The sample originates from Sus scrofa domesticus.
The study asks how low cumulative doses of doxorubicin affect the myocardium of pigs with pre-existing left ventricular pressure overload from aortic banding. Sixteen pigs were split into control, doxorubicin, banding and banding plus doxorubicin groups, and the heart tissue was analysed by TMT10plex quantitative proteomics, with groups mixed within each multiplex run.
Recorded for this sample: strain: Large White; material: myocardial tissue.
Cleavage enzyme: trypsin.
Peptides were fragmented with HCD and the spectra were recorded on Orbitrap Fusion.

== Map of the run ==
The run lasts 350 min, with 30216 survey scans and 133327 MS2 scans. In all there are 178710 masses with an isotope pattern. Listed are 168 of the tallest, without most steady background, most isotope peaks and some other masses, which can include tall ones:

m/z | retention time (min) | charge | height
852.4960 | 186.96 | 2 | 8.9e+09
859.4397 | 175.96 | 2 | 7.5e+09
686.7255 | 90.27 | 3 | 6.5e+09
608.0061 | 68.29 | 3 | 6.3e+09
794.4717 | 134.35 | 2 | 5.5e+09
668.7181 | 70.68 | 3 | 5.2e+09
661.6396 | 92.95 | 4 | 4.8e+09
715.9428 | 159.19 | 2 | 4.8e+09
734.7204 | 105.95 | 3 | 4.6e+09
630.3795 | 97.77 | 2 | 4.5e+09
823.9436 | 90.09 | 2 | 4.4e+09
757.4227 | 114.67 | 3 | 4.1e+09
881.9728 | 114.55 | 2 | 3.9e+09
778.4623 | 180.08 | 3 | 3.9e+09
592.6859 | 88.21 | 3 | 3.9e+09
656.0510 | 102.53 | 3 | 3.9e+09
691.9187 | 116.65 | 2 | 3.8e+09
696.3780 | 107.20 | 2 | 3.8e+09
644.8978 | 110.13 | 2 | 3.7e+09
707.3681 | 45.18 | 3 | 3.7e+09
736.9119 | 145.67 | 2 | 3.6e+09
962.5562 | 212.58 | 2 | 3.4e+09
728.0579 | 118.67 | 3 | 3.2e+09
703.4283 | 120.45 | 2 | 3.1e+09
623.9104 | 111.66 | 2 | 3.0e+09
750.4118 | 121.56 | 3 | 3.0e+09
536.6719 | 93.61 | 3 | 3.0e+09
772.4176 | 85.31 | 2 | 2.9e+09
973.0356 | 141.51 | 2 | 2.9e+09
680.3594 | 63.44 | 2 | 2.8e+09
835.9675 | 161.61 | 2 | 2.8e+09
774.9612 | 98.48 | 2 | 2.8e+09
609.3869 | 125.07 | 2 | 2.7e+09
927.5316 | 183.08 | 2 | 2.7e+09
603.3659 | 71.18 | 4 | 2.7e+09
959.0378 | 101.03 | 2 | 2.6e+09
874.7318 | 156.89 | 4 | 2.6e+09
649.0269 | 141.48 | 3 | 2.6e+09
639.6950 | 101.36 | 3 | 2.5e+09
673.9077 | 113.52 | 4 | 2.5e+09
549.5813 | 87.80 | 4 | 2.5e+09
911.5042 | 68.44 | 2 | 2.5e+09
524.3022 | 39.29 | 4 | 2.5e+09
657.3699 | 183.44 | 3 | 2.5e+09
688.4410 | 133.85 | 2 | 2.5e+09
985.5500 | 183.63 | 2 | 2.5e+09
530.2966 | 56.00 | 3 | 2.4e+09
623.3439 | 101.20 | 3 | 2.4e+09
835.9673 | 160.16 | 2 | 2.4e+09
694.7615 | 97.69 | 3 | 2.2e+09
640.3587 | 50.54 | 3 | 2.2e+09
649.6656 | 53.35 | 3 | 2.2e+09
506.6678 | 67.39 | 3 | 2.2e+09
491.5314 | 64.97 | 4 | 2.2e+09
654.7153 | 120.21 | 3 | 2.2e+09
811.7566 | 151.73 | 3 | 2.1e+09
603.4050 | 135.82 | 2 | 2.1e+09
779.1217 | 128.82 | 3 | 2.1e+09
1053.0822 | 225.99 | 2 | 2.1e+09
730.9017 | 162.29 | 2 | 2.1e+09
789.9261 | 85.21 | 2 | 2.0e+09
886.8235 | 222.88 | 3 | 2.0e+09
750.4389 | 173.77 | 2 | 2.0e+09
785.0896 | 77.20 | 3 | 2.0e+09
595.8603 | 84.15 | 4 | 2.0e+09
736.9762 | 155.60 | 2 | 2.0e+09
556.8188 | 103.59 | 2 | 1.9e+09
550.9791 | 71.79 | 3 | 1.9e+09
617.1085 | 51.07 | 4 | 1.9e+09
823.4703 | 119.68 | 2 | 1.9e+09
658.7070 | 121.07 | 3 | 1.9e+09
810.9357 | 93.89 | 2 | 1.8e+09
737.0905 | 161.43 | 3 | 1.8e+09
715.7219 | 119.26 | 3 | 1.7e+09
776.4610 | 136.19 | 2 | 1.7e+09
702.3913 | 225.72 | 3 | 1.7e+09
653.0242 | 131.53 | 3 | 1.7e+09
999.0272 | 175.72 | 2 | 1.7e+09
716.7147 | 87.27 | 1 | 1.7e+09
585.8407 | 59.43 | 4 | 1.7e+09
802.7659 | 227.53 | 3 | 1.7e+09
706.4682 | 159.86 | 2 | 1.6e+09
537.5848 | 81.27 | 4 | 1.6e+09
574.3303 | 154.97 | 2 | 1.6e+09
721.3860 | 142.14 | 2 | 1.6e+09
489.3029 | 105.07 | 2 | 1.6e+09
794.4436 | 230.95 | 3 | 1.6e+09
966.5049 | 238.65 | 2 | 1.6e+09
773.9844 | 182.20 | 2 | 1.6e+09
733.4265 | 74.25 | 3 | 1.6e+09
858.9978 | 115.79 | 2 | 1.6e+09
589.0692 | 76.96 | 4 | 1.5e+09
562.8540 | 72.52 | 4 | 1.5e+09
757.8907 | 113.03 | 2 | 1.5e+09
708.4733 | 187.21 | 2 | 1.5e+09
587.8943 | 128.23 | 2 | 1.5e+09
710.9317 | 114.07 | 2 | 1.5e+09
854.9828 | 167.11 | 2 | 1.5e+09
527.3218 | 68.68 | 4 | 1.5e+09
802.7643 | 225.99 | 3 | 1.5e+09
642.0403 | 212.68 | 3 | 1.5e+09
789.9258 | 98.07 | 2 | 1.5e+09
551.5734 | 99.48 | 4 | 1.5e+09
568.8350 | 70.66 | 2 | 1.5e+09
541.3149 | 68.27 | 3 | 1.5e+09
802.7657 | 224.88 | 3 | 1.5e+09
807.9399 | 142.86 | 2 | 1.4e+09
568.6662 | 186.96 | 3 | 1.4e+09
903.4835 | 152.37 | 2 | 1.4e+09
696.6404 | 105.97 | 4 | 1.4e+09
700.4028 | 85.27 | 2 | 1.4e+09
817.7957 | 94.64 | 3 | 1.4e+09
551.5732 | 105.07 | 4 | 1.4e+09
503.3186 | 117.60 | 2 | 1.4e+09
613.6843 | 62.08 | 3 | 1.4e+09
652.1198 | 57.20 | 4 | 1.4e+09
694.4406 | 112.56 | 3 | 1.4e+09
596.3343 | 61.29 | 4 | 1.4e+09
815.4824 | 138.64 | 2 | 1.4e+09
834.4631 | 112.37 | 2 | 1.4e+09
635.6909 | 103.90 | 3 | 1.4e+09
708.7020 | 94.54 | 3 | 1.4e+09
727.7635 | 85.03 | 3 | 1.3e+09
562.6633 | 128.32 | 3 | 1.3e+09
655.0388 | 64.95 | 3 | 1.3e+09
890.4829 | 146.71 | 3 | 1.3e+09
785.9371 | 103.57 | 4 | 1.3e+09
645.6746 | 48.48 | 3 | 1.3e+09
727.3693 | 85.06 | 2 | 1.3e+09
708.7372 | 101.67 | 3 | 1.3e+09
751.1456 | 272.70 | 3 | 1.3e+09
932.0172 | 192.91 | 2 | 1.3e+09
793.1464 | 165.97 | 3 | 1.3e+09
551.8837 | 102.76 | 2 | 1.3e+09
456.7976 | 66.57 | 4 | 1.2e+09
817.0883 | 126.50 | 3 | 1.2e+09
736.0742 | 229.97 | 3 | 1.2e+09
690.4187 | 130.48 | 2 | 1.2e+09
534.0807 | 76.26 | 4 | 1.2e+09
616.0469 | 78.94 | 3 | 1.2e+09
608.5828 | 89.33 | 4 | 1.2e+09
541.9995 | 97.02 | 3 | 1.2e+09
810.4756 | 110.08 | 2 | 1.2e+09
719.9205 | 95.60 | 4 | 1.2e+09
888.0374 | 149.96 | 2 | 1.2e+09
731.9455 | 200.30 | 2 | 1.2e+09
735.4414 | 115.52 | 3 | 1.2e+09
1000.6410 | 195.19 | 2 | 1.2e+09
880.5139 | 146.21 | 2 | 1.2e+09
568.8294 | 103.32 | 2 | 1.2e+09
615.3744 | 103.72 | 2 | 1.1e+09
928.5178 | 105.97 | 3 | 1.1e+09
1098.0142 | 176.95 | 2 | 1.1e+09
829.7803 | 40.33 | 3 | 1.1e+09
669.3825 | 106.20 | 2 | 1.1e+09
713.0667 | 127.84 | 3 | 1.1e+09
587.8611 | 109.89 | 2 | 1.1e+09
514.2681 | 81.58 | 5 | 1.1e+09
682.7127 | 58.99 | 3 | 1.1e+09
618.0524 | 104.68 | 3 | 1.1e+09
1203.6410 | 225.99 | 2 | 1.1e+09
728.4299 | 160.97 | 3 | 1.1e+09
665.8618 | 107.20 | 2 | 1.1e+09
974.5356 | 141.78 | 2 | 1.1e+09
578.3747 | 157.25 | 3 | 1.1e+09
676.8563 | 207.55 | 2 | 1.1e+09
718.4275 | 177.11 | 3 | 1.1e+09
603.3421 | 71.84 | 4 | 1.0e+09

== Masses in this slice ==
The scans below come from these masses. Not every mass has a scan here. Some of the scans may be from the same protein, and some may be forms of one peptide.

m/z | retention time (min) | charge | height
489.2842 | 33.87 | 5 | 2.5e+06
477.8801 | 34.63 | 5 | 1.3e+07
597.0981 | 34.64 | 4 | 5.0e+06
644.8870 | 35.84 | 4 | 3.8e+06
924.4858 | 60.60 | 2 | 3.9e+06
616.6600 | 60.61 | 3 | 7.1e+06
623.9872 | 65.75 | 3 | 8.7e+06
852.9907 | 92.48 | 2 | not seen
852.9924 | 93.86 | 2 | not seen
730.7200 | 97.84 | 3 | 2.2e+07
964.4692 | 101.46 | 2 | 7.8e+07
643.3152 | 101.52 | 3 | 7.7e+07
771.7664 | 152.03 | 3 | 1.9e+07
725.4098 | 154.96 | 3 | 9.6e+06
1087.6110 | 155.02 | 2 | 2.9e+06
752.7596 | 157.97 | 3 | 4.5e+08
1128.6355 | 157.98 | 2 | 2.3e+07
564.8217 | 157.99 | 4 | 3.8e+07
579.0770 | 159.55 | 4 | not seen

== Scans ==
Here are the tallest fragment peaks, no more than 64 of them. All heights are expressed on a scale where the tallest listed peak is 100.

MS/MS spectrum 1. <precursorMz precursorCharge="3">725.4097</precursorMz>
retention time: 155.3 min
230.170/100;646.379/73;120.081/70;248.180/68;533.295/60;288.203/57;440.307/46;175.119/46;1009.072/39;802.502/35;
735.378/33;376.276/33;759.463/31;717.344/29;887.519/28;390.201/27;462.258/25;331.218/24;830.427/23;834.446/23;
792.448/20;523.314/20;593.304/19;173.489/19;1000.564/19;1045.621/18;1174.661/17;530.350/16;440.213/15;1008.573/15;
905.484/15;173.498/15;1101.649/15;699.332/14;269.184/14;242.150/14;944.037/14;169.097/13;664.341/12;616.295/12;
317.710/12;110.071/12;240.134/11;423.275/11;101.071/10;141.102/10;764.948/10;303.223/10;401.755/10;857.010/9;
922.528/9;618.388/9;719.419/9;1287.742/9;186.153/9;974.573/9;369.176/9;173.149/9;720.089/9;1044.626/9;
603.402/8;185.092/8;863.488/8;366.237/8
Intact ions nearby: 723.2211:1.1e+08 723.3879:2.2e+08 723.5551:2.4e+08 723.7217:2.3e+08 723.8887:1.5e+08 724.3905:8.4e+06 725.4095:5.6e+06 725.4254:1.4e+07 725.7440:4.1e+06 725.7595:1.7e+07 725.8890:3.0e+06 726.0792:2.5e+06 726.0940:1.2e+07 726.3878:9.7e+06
Ion assignments:
175.119: y1
593.304: y5
664.341: y6
735.378: y7
834.446: y8
905.484: y9
440.307: b2
802.502: b6
1044.626: b8
1101.649: b9
230.170: cleaved tag
Putative IDs:
1. [+229.1629]-PLPPPAIEGPAAVAAPAYSR - 0.99
From: Heat shock protein beta-1 (HSPB1, Q5S1U1)

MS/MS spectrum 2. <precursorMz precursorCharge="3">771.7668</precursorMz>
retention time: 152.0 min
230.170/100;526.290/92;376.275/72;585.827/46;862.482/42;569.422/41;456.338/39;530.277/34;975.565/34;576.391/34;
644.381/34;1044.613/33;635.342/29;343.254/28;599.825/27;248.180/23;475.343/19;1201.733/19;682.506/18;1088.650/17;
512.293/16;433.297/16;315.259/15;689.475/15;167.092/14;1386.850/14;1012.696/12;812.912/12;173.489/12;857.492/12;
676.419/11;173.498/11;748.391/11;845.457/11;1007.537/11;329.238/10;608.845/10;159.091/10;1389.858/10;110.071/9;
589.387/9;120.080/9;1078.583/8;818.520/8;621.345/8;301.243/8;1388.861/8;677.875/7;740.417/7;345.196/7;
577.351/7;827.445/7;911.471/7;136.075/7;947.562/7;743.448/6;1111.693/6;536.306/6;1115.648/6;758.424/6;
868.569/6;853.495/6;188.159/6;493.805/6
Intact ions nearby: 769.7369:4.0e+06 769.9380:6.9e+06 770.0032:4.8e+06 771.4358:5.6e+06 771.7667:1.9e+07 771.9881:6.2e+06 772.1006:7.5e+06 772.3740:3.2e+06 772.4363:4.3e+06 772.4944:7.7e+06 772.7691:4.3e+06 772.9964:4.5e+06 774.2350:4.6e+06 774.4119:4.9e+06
Ion assignments:
376.275: y1
475.343: y2
576.391: y3
689.475: y4
818.520: y5
947.562: y6
1044.613: y7
1115.648: y8
329.238: b1
644.381: b4
743.448: b5
857.492: b6
526.290: b7++
599.825: b8++
635.342: b9++
748.391: b11++
812.912: b12++
911.471: b14-NH3++
301.243: a1
110.071: immonium H
120.080: immonium F
230.170: cleaved tag
Putative IDs:
1. [+229.1629]-VSLDVNH[+57.0215]FAPEELTVK[+229.1629] - 0.90
From: Heat shock protein beta-1 (HSPB1, Q5S1U1)

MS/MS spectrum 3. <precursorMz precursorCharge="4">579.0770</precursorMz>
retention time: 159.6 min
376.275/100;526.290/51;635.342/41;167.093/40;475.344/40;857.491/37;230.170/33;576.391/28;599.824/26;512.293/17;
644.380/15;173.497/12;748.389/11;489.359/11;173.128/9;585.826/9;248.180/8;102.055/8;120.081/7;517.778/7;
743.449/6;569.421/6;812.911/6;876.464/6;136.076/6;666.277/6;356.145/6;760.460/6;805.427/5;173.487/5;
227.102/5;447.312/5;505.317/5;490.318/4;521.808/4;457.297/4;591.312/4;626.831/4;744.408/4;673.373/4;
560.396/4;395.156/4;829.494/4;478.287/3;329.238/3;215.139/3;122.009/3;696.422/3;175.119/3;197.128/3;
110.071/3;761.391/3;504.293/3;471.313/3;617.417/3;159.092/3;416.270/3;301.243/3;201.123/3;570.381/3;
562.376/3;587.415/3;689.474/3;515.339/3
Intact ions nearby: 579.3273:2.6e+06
The same neutral mass as scan 2, at another charge, but 8 min later. Shared peaks include that scan's b8++, b9++, b11++, b12++, y1, y2, y3 and y4.
Ion assignments:
376.275: y1
475.344: y2
576.391: y3
689.474: y4
329.238: b1
416.270: b2
644.380: b4
743.449: b5
857.491: b6
526.290: b7++
599.824: b8++
635.342: b9++
748.389: b11++
812.911: b12++
517.778: b7-NH3++
591.312: b8-NH3++
626.831: b9-NH3++
301.243: a1
829.494: a6
173.128: int(SL-CO)
197.128: int(LT-H2O)
201.123: int(SL)
215.139: int(LT)
227.102: int(PE)
356.145: int(PEE)
102.055: immonium E
110.071: immonium H
120.081: immonium F
230.170: cleaved tag
Putative IDs:
1. [+229.1629]-VSLDVNH[+57.0215]FAPEELTVK[+229.1629] - 0.90
From: Heat shock protein beta-1 (HSPB1, Q5S1U1)

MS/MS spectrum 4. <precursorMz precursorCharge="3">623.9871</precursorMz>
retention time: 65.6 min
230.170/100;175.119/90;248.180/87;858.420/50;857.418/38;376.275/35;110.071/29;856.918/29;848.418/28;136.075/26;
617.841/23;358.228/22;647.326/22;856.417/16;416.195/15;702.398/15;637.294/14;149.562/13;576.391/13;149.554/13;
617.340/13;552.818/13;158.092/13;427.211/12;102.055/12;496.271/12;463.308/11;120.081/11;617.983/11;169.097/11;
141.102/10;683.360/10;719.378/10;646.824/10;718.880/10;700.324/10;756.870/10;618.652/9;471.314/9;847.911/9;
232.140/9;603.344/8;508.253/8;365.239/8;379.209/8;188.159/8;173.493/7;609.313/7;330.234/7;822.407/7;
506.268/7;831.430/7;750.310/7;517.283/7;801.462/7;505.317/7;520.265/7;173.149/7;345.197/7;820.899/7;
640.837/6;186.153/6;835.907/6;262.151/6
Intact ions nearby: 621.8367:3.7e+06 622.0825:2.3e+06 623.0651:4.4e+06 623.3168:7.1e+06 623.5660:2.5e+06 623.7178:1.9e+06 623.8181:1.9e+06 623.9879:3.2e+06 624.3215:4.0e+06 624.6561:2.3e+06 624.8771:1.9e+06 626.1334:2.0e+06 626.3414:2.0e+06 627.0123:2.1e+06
Ion assignments:
175.119: y1
831.430: y7
700.324: y13++
756.870: y14++
358.228: b1
471.314: b2
702.398: b5
801.462: b6
158.092: y1-NH3
330.234: a1
617.983: prec-H2O+++
230.170: cleaved tag
Putative IDs:
1. [+229.1629]-QLSSGVSEIQQTADR + a sodium ion in place of a proton (+21.982 Da) (site open) - 0.40
2. none of these - 0.60
From: Heat shock protein beta-1 (HSPB1, Q5S1U1), if the peptide is right

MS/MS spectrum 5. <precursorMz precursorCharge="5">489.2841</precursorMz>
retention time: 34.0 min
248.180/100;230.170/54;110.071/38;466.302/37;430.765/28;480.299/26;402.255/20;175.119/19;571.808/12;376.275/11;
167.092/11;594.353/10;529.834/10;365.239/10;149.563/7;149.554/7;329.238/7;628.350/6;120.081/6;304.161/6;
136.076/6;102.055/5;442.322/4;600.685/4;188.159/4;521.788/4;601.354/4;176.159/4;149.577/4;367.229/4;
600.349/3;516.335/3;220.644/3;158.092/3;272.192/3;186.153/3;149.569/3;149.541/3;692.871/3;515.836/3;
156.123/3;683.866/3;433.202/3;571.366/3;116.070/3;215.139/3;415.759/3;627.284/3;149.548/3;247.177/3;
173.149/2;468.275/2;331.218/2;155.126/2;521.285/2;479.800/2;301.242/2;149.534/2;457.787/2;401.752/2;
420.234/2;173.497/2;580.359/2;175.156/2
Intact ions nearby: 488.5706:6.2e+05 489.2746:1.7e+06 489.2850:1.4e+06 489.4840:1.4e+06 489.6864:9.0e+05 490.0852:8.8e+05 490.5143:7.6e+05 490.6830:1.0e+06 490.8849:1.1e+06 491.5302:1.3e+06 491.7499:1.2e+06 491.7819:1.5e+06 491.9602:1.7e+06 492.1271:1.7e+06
Ion assignments:
175.119: y1
304.161: y2
433.202: y3
627.284: y4
521.285: y6++
571.808: y7++
628.350: y8++
692.871: y9++
331.218: b1
402.255: b3++
430.765: b4++
480.299: b5++
529.834: b6++
594.353: b7++
158.092: y1-NH3
683.866: y9-H2O++
516.335: int(TGK[+229.1629])
102.055: immonium E
110.071: immonium H
230.170: cleaved tag
Putative IDs:
1. [+229.1629]-TK[+229.1629]DGVVEITGK[+229.1629]H[+57.0215]EER - 0.75
2. none of these - 0.25
From: Heat shock protein beta-1 (HSPB1, Q5S1U1), if the peptide is right

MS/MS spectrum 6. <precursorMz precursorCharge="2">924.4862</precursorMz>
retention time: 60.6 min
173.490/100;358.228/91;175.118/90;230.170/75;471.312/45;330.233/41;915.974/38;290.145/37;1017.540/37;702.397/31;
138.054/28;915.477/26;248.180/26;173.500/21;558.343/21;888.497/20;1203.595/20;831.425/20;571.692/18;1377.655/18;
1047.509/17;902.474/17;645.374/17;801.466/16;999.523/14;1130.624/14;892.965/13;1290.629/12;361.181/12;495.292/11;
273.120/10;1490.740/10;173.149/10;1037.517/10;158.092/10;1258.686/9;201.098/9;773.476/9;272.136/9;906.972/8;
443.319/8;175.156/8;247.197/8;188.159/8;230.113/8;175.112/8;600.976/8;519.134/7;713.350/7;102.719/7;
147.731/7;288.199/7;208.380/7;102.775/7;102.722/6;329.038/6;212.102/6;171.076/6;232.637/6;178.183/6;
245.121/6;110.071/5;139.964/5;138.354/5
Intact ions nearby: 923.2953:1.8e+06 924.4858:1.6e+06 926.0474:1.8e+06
Ion assignments:
175.118: y1
290.145: y2
361.181: y3
831.425: y7
1047.509: y9
1203.595: y11
1290.629: y12
1377.655: y13
1490.740: y14
358.228: b1
471.312: b2
558.343: b3
645.374: b4
702.397: b5
801.466: b6
888.497: b7
1017.540: b8
1130.624: b9
1258.686: b10
158.092: y1-NH3
272.136: y2-H2O
273.120: y2-NH3
999.523: b8-H2O
330.233: a1
443.319: a2
915.477: prec-H2O++
915.974: prec-NH3++
212.102: int(QT-H2O)
230.113: int(QT)
230.170: cleaved tag
Putative IDs:
1. [+229.1629]-QLSSGVSEIQQTADR - 0.99
From: Heat shock protein beta-1 (HSPB1, Q5S1U1)

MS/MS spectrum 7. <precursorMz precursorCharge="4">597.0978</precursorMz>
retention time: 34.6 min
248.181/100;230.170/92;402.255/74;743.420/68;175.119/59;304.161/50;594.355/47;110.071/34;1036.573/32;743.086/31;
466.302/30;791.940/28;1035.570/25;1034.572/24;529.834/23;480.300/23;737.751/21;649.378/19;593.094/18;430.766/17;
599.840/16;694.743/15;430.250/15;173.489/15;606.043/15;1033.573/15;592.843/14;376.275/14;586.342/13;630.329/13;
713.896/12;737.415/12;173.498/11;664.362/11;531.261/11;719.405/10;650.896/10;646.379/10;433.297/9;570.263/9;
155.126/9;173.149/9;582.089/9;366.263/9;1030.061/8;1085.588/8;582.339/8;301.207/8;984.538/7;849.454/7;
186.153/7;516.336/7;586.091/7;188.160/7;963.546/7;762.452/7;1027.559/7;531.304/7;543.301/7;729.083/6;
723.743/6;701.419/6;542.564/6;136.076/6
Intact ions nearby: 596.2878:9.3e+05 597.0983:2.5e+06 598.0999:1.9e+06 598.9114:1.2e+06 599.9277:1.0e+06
Ion assignments:
175.119: y1
304.161: y2
570.263: y4
984.538: y6
1085.588: y7
543.301: y7++
599.840: y8++
664.362: y9++
713.896: y10++
791.940: y12++
849.454: y13++
402.255: b3++
430.766: b4++
480.300: b5++
529.834: b6++
594.355: b7++
650.896: b8++
701.419: b9++
606.043: b11+++
694.743: b13+++
737.751: b14+++
592.843: prec-NH3++++
516.336: int(TGK[+229.1629])
110.071: immonium H
230.170: cleaved tag
593.094: prec-NH3++++ iso1
Putative IDs:
1. [+229.1629]-TK[+229.1629]DGVVEITGK[+229.1629]HEER - 0.99
From: Heat shock protein beta-1 (HSPB1, Q5S1U1)

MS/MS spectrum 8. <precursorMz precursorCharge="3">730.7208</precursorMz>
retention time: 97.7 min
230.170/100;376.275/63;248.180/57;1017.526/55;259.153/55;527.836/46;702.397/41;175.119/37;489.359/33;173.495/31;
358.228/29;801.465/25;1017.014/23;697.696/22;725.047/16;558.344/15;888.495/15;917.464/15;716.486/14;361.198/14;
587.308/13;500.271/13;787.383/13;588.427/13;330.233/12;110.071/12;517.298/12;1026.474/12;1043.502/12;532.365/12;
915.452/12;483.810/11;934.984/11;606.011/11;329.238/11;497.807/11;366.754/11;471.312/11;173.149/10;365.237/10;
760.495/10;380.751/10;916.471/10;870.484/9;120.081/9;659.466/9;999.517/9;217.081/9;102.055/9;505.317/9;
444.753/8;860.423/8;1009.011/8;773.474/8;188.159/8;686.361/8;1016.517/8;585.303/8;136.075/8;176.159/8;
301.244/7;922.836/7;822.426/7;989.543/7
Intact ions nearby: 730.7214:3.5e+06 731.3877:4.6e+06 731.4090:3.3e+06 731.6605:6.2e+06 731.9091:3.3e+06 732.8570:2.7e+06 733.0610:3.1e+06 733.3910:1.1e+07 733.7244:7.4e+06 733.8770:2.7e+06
Compared with scan 6, the neutral mass is about 342.18 Da heavier. Shared peaks include that scan's b1, b2, b3, b5, b6, b7 and y1.
Ion assignments:
175.119: y1
361.198: y2
517.298: y3
259.153: y3++
587.308: y9++
860.423: y15++
358.228: b1
471.312: b2
558.344: b3
702.397: b5
801.465: b6
888.495: b7
500.271: y3-NH3
787.383: y6-NH3
1043.502: y8-NH3
870.484: b7-H2O
330.233: a1
773.474: a6
725.047: prec-NH3+++
102.055: immonium E
230.170: cleaved tag
Putative IDs:
1. [+229.1629]-QLSSGVSEIQQTADRWR - 0.99
From: Heat shock protein beta-1 (HSPB1, Q5S1U1)

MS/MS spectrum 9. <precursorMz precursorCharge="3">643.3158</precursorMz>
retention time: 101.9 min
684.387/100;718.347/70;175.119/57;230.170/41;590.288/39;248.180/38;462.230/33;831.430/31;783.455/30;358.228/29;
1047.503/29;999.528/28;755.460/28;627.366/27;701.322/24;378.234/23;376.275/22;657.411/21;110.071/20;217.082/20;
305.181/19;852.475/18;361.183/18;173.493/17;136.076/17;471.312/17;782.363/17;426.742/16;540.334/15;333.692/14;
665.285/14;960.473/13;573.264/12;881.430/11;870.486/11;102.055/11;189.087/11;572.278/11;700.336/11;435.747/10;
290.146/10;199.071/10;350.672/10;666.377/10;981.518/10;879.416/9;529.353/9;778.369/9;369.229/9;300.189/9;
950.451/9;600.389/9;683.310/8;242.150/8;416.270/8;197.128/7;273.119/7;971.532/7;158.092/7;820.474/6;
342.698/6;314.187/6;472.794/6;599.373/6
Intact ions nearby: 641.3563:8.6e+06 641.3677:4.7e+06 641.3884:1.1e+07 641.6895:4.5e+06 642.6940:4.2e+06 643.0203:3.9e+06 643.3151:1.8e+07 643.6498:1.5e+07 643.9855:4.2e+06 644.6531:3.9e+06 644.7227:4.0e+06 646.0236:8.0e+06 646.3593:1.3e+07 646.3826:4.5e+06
Compared with scan 6, the neutral mass is about 79.97 Da heavier. The peaks in common include scan 6's b1, b2, y1, y2, y3, y7 and y9. Moved by the same mass: that scan's b5 to 782.363, b6 to 881.430.
Ion assignments:
175.119: y1
290.146: y2
361.183: y3
462.230: y4
590.288: y5
718.347: y6
831.430: y7
960.473: y8
1047.503: y9
358.228: b1
471.312: b2
782.363: b5
881.430: b6
158.092: y1-NH3
273.119: y2-NH3
572.278: y5-H2O
573.264: y5-NH3
700.336: y6-H2O
701.322: y6-NH3
350.672: y6-H2O++
540.334: b3-H3PO4
627.366: b4-H3PO4
684.387: b5-H3PO4
783.455: b6-H3PO4
870.486: b7-H3PO4
950.451: b7-H2O
999.528: b8-H3PO4
189.087: int(SE-CO)
199.071: int(SE-H2O)
217.082: int(SE)
242.150: int(IQ)
102.055: immonium E
230.170: cleaved tag
Putative IDs:
1. [+229.1629]-QLS[+79.9663]SGVSEIQQTADR - 0.90
2. [+229.1629]-QLSS[+79.9663]GVSEIQQTADR - 0.05
Positional isomers that this scan does not fully resolve.
From: Heat shock protein beta-1 (HSPB1, Q5S1U1)

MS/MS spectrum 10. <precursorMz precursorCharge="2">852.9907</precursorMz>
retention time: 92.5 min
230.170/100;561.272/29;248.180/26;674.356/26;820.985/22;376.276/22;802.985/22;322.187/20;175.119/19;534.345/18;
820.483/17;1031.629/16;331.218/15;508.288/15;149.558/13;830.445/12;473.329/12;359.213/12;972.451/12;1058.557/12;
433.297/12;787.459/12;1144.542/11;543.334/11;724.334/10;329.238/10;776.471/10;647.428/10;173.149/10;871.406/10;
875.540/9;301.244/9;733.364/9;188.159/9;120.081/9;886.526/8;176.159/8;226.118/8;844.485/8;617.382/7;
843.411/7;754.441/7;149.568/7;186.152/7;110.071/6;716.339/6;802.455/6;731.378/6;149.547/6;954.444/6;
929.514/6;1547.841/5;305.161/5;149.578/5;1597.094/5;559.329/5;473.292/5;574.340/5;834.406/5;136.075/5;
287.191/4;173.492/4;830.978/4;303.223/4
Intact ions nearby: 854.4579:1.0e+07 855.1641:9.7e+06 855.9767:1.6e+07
Ion assignments:
376.276: y1
433.297: y2
534.345: y3
647.428: y4
776.471: y5
875.540: y6
1031.629: y8
331.218: b1
559.329: b2
674.356: b3
731.378: b4
830.445: b5
929.514: b6
1058.557: b7
303.223: a1
802.455: a5
844.485: prec-NH3++
230.170: cleaved tag
Putative IDs:
1. [+229.1629]-TK[+100.0160]DGVVEITGK[+229.1629] - 0.90
From: Heat shock protein beta-1 (HSPB1, Q5S1U1)

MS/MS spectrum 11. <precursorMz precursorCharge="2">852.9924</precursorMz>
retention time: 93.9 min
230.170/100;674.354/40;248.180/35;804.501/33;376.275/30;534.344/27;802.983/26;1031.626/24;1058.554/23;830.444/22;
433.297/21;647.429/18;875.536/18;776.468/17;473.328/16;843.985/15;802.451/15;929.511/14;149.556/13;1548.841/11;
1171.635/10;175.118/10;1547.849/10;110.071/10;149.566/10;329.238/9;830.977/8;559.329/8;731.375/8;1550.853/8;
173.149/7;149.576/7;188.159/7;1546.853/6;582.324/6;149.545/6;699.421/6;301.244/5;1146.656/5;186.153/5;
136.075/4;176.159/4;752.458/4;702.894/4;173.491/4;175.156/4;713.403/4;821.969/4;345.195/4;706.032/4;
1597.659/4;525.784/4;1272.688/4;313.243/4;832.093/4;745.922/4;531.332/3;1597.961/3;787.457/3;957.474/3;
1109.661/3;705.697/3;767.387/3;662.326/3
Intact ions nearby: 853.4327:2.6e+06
The same precursor as scan 10. Recurring here: scan 10's b7, y1, y2, y3, y4, y5, y6 and y8.
Ion assignments:
376.275: y1
433.297: y2
534.344: y3
647.429: y4
776.468: y5
875.536: y6
1031.626: y8
1146.656: y9
559.329: b2
674.354: b3
731.375: b4
830.444: b5
929.511: b6
1058.554: b7
1171.635: b8
1272.688: b9
531.332: a2
802.451: a5
843.985: prec-H2O++
230.170: cleaved tag
Putative IDs:
1. [+229.1629]-TK[+100.0160]DGVVEITGK[+229.1629] - 0.90
From: Heat shock protein beta-1 (HSPB1, Q5S1U1)

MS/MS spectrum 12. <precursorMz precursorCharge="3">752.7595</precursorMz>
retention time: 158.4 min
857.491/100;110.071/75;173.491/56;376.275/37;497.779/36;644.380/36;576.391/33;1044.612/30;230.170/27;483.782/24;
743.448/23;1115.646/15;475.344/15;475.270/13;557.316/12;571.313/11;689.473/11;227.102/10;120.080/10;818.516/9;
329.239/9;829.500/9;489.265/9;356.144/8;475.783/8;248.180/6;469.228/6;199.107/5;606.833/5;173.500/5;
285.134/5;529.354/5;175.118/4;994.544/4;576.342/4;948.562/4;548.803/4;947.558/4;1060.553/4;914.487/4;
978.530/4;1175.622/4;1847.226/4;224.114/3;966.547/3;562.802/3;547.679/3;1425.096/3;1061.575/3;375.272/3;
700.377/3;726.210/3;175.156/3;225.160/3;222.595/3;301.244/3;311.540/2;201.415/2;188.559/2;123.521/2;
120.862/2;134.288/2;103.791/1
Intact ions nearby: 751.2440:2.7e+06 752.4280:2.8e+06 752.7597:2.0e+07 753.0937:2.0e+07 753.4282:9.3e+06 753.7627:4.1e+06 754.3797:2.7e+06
Compared with scan 2, the neutral mass is about 57.02 Da lighter. Recurring here: that scan's y1, y2, y3, y4, y5, y6, y7 and y8. Moved by the same mass, divided by the ion's charge: scan 2's b7++ to 497.779, b8++ to 571.313, b9++ to 606.833.
Ion assignments:
376.275: y1
475.344: y2
576.391: y3
689.473: y4
818.516: y5
947.558: y6
1044.612: y7
1115.646: y8
329.239: b1
529.354: b3
644.380: b4
743.448: b5
857.491: b6
994.544: b7
497.779: b7++
571.313: b8++
606.833: b9++
489.265: b7-NH3++
562.802: b8-NH3++
301.244: a1
829.500: a6
199.107: int(PE-CO)
227.102: int(PE)
285.134: int(HF)
356.144: int(PEE)
469.228: int(PEEL)
110.071: immonium H
120.080: immonium F
230.170: cleaved tag
948.562: y6 iso1
Putative IDs:
1. [+229.1629]-VSLDVNHFAPEELTVK[+229.1629] - 0.99
From: Heat shock protein beta-1 (HSPB1, Q5S1U1)

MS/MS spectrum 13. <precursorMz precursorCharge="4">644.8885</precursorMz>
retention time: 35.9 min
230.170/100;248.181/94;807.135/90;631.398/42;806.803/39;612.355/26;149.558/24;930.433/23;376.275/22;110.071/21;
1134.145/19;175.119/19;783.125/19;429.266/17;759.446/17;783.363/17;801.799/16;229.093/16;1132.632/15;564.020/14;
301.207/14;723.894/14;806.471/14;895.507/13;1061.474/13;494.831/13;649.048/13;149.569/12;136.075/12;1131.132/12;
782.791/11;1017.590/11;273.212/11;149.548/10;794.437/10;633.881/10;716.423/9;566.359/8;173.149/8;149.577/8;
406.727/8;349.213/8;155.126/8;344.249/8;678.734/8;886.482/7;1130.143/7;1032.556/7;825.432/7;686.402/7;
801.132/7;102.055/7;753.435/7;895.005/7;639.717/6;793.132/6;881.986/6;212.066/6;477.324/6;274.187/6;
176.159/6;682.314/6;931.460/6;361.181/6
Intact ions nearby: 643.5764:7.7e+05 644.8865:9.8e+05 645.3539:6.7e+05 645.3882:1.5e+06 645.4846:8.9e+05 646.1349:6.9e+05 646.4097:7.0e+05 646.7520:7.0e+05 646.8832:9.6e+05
Ion assignments:
376.275: y1
477.324: y2
631.398: y4
494.831: y5++
564.020: y10+++
1017.590: y14++
678.734: y14+++
716.423: y15+++
301.207: b1
429.266: b2
886.482: b7
686.402: b10++
794.437: b12++
649.048: b13+++
273.212: a1
102.055: immonium E
230.170: cleaved tag
Putative IDs:
1. [+229.1629]-AQLGGTEAGK[+229.1629]SEK[+229.1629]PGTK[+229.1629] at M+1 - 0.99
From: Heat shock protein beta-1 (HSPB1, Q5S1U1)

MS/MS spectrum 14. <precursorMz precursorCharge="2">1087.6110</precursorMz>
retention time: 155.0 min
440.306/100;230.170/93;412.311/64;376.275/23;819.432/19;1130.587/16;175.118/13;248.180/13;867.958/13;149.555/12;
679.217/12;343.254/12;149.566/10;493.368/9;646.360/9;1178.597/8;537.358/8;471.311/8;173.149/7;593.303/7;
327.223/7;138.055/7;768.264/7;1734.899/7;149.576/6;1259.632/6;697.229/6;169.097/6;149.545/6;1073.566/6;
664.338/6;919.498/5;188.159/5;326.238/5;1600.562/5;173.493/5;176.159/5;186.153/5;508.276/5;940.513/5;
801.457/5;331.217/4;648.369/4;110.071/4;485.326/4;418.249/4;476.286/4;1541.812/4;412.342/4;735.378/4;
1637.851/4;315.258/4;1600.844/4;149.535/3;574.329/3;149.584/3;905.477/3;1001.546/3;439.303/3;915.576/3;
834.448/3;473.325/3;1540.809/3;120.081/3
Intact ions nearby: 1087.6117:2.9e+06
Same neutral mass as scan 1, in a different charge state and at about the same time. Recurring here: that scan's b2, y1, y5, y6, y7, y8 and y9.
Ion assignments:
175.118: y1
593.303: y5
664.338: y6
735.378: y7
834.448: y8
905.477: y9
1073.566: y11
1130.587: y12
1259.632: y13
1540.809: y16
1637.851: y17
819.432: y17++
1734.899: y18
867.958: y18++
327.223: b1
440.306: b2
537.358: b3
915.576: b7
412.311: a2
169.097: int(PA)
476.286: int(PPPAI)
508.276: int(PPAIE)
230.170: cleaved tag
1541.812: y16 iso1
Putative IDs:
1. [+229.1629]-PLPPPAIEGPAAVAAPAYSR - 0.99
From: Heat shock protein beta-1 (HSPB1, Q5S1U1)

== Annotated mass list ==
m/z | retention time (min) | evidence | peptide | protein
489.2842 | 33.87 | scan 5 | [+229.1629]-TK[+229.1629]DGVVEITGK[+229.1629]H[+57.0215]EER (uncertain) | HSPB1, if the peptide is right
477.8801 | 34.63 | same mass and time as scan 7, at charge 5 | [+229.1629]-TK[+229.1629]DGVVEITGK[+229.1629]HEER | HSPB1
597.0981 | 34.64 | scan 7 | [+229.1629]-TK[+229.1629]DGVVEITGK[+229.1629]HEER | HSPB1
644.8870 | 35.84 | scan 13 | [+229.1629]-AQLGGTEAGK[+229.1629]SEK[+229.1629]PGTK[+229.1629] at M+1 | HSPB1
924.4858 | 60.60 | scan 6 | [+229.1629]-QLSSGVSEIQQTADR | HSPB1
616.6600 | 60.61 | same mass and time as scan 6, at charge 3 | [+229.1629]-QLSSGVSEIQQTADR | HSPB1
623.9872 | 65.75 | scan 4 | [+229.1629]-QLSSGVSEIQQTADR with a sodium ion in place of a proton (+21.982 Da); the site is not settled (only a guess) | HSPB1, if the peptide is right
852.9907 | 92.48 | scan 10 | [+229.1629]-TK[+100.0160]DGVVEITGK[+229.1629] | HSPB1
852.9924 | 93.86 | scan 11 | [+229.1629]-TK[+100.0160]DGVVEITGK[+229.1629] | HSPB1
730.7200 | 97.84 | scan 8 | [+229.1629]-QLSSGVSEIQQTADRWR | HSPB1
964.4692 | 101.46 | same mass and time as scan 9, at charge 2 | [+229.1629]-QLS[+79.9663]SGVSEIQQTADR (site uncertain) | HSPB1
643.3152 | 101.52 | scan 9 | [+229.1629]-QLS[+79.9663]SGVSEIQQTADR (site uncertain) | HSPB1
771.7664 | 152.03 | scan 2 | [+229.1629]-VSLDVNH[+57.0215]FAPEELTVK[+229.1629] | HSPB1
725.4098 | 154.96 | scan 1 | [+229.1629]-PLPPPAIEGPAAVAAPAYSR | HSPB1
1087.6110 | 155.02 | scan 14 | [+229.1629]-PLPPPAIEGPAAVAAPAYSR | HSPB1
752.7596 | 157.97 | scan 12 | [+229.1629]-VSLDVNHFAPEELTVK[+229.1629] | HSPB1
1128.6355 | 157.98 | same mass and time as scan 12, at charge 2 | [+229.1629]-VSLDVNHFAPEELTVK[+229.1629] | HSPB1
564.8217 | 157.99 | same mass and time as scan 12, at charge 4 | [+229.1629]-VSLDVNHFAPEELTVK[+229.1629] | HSPB1
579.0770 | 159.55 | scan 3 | [+229.1629]-VSLDVNH[+57.0215]FAPEELTVK[+229.1629] | HSPB1

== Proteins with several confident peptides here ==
- Scans 1, 2, 3, 6, 7, 8, 9, 10, 11, 12, 13 and 14: 7 peptides of Heat shock protein beta-1 (HSPB1, Q5S1U1). These scans cover residues 58-77, 82-129 and 191-207 of its 207 residues. Scans 4 and 5 may belong here too.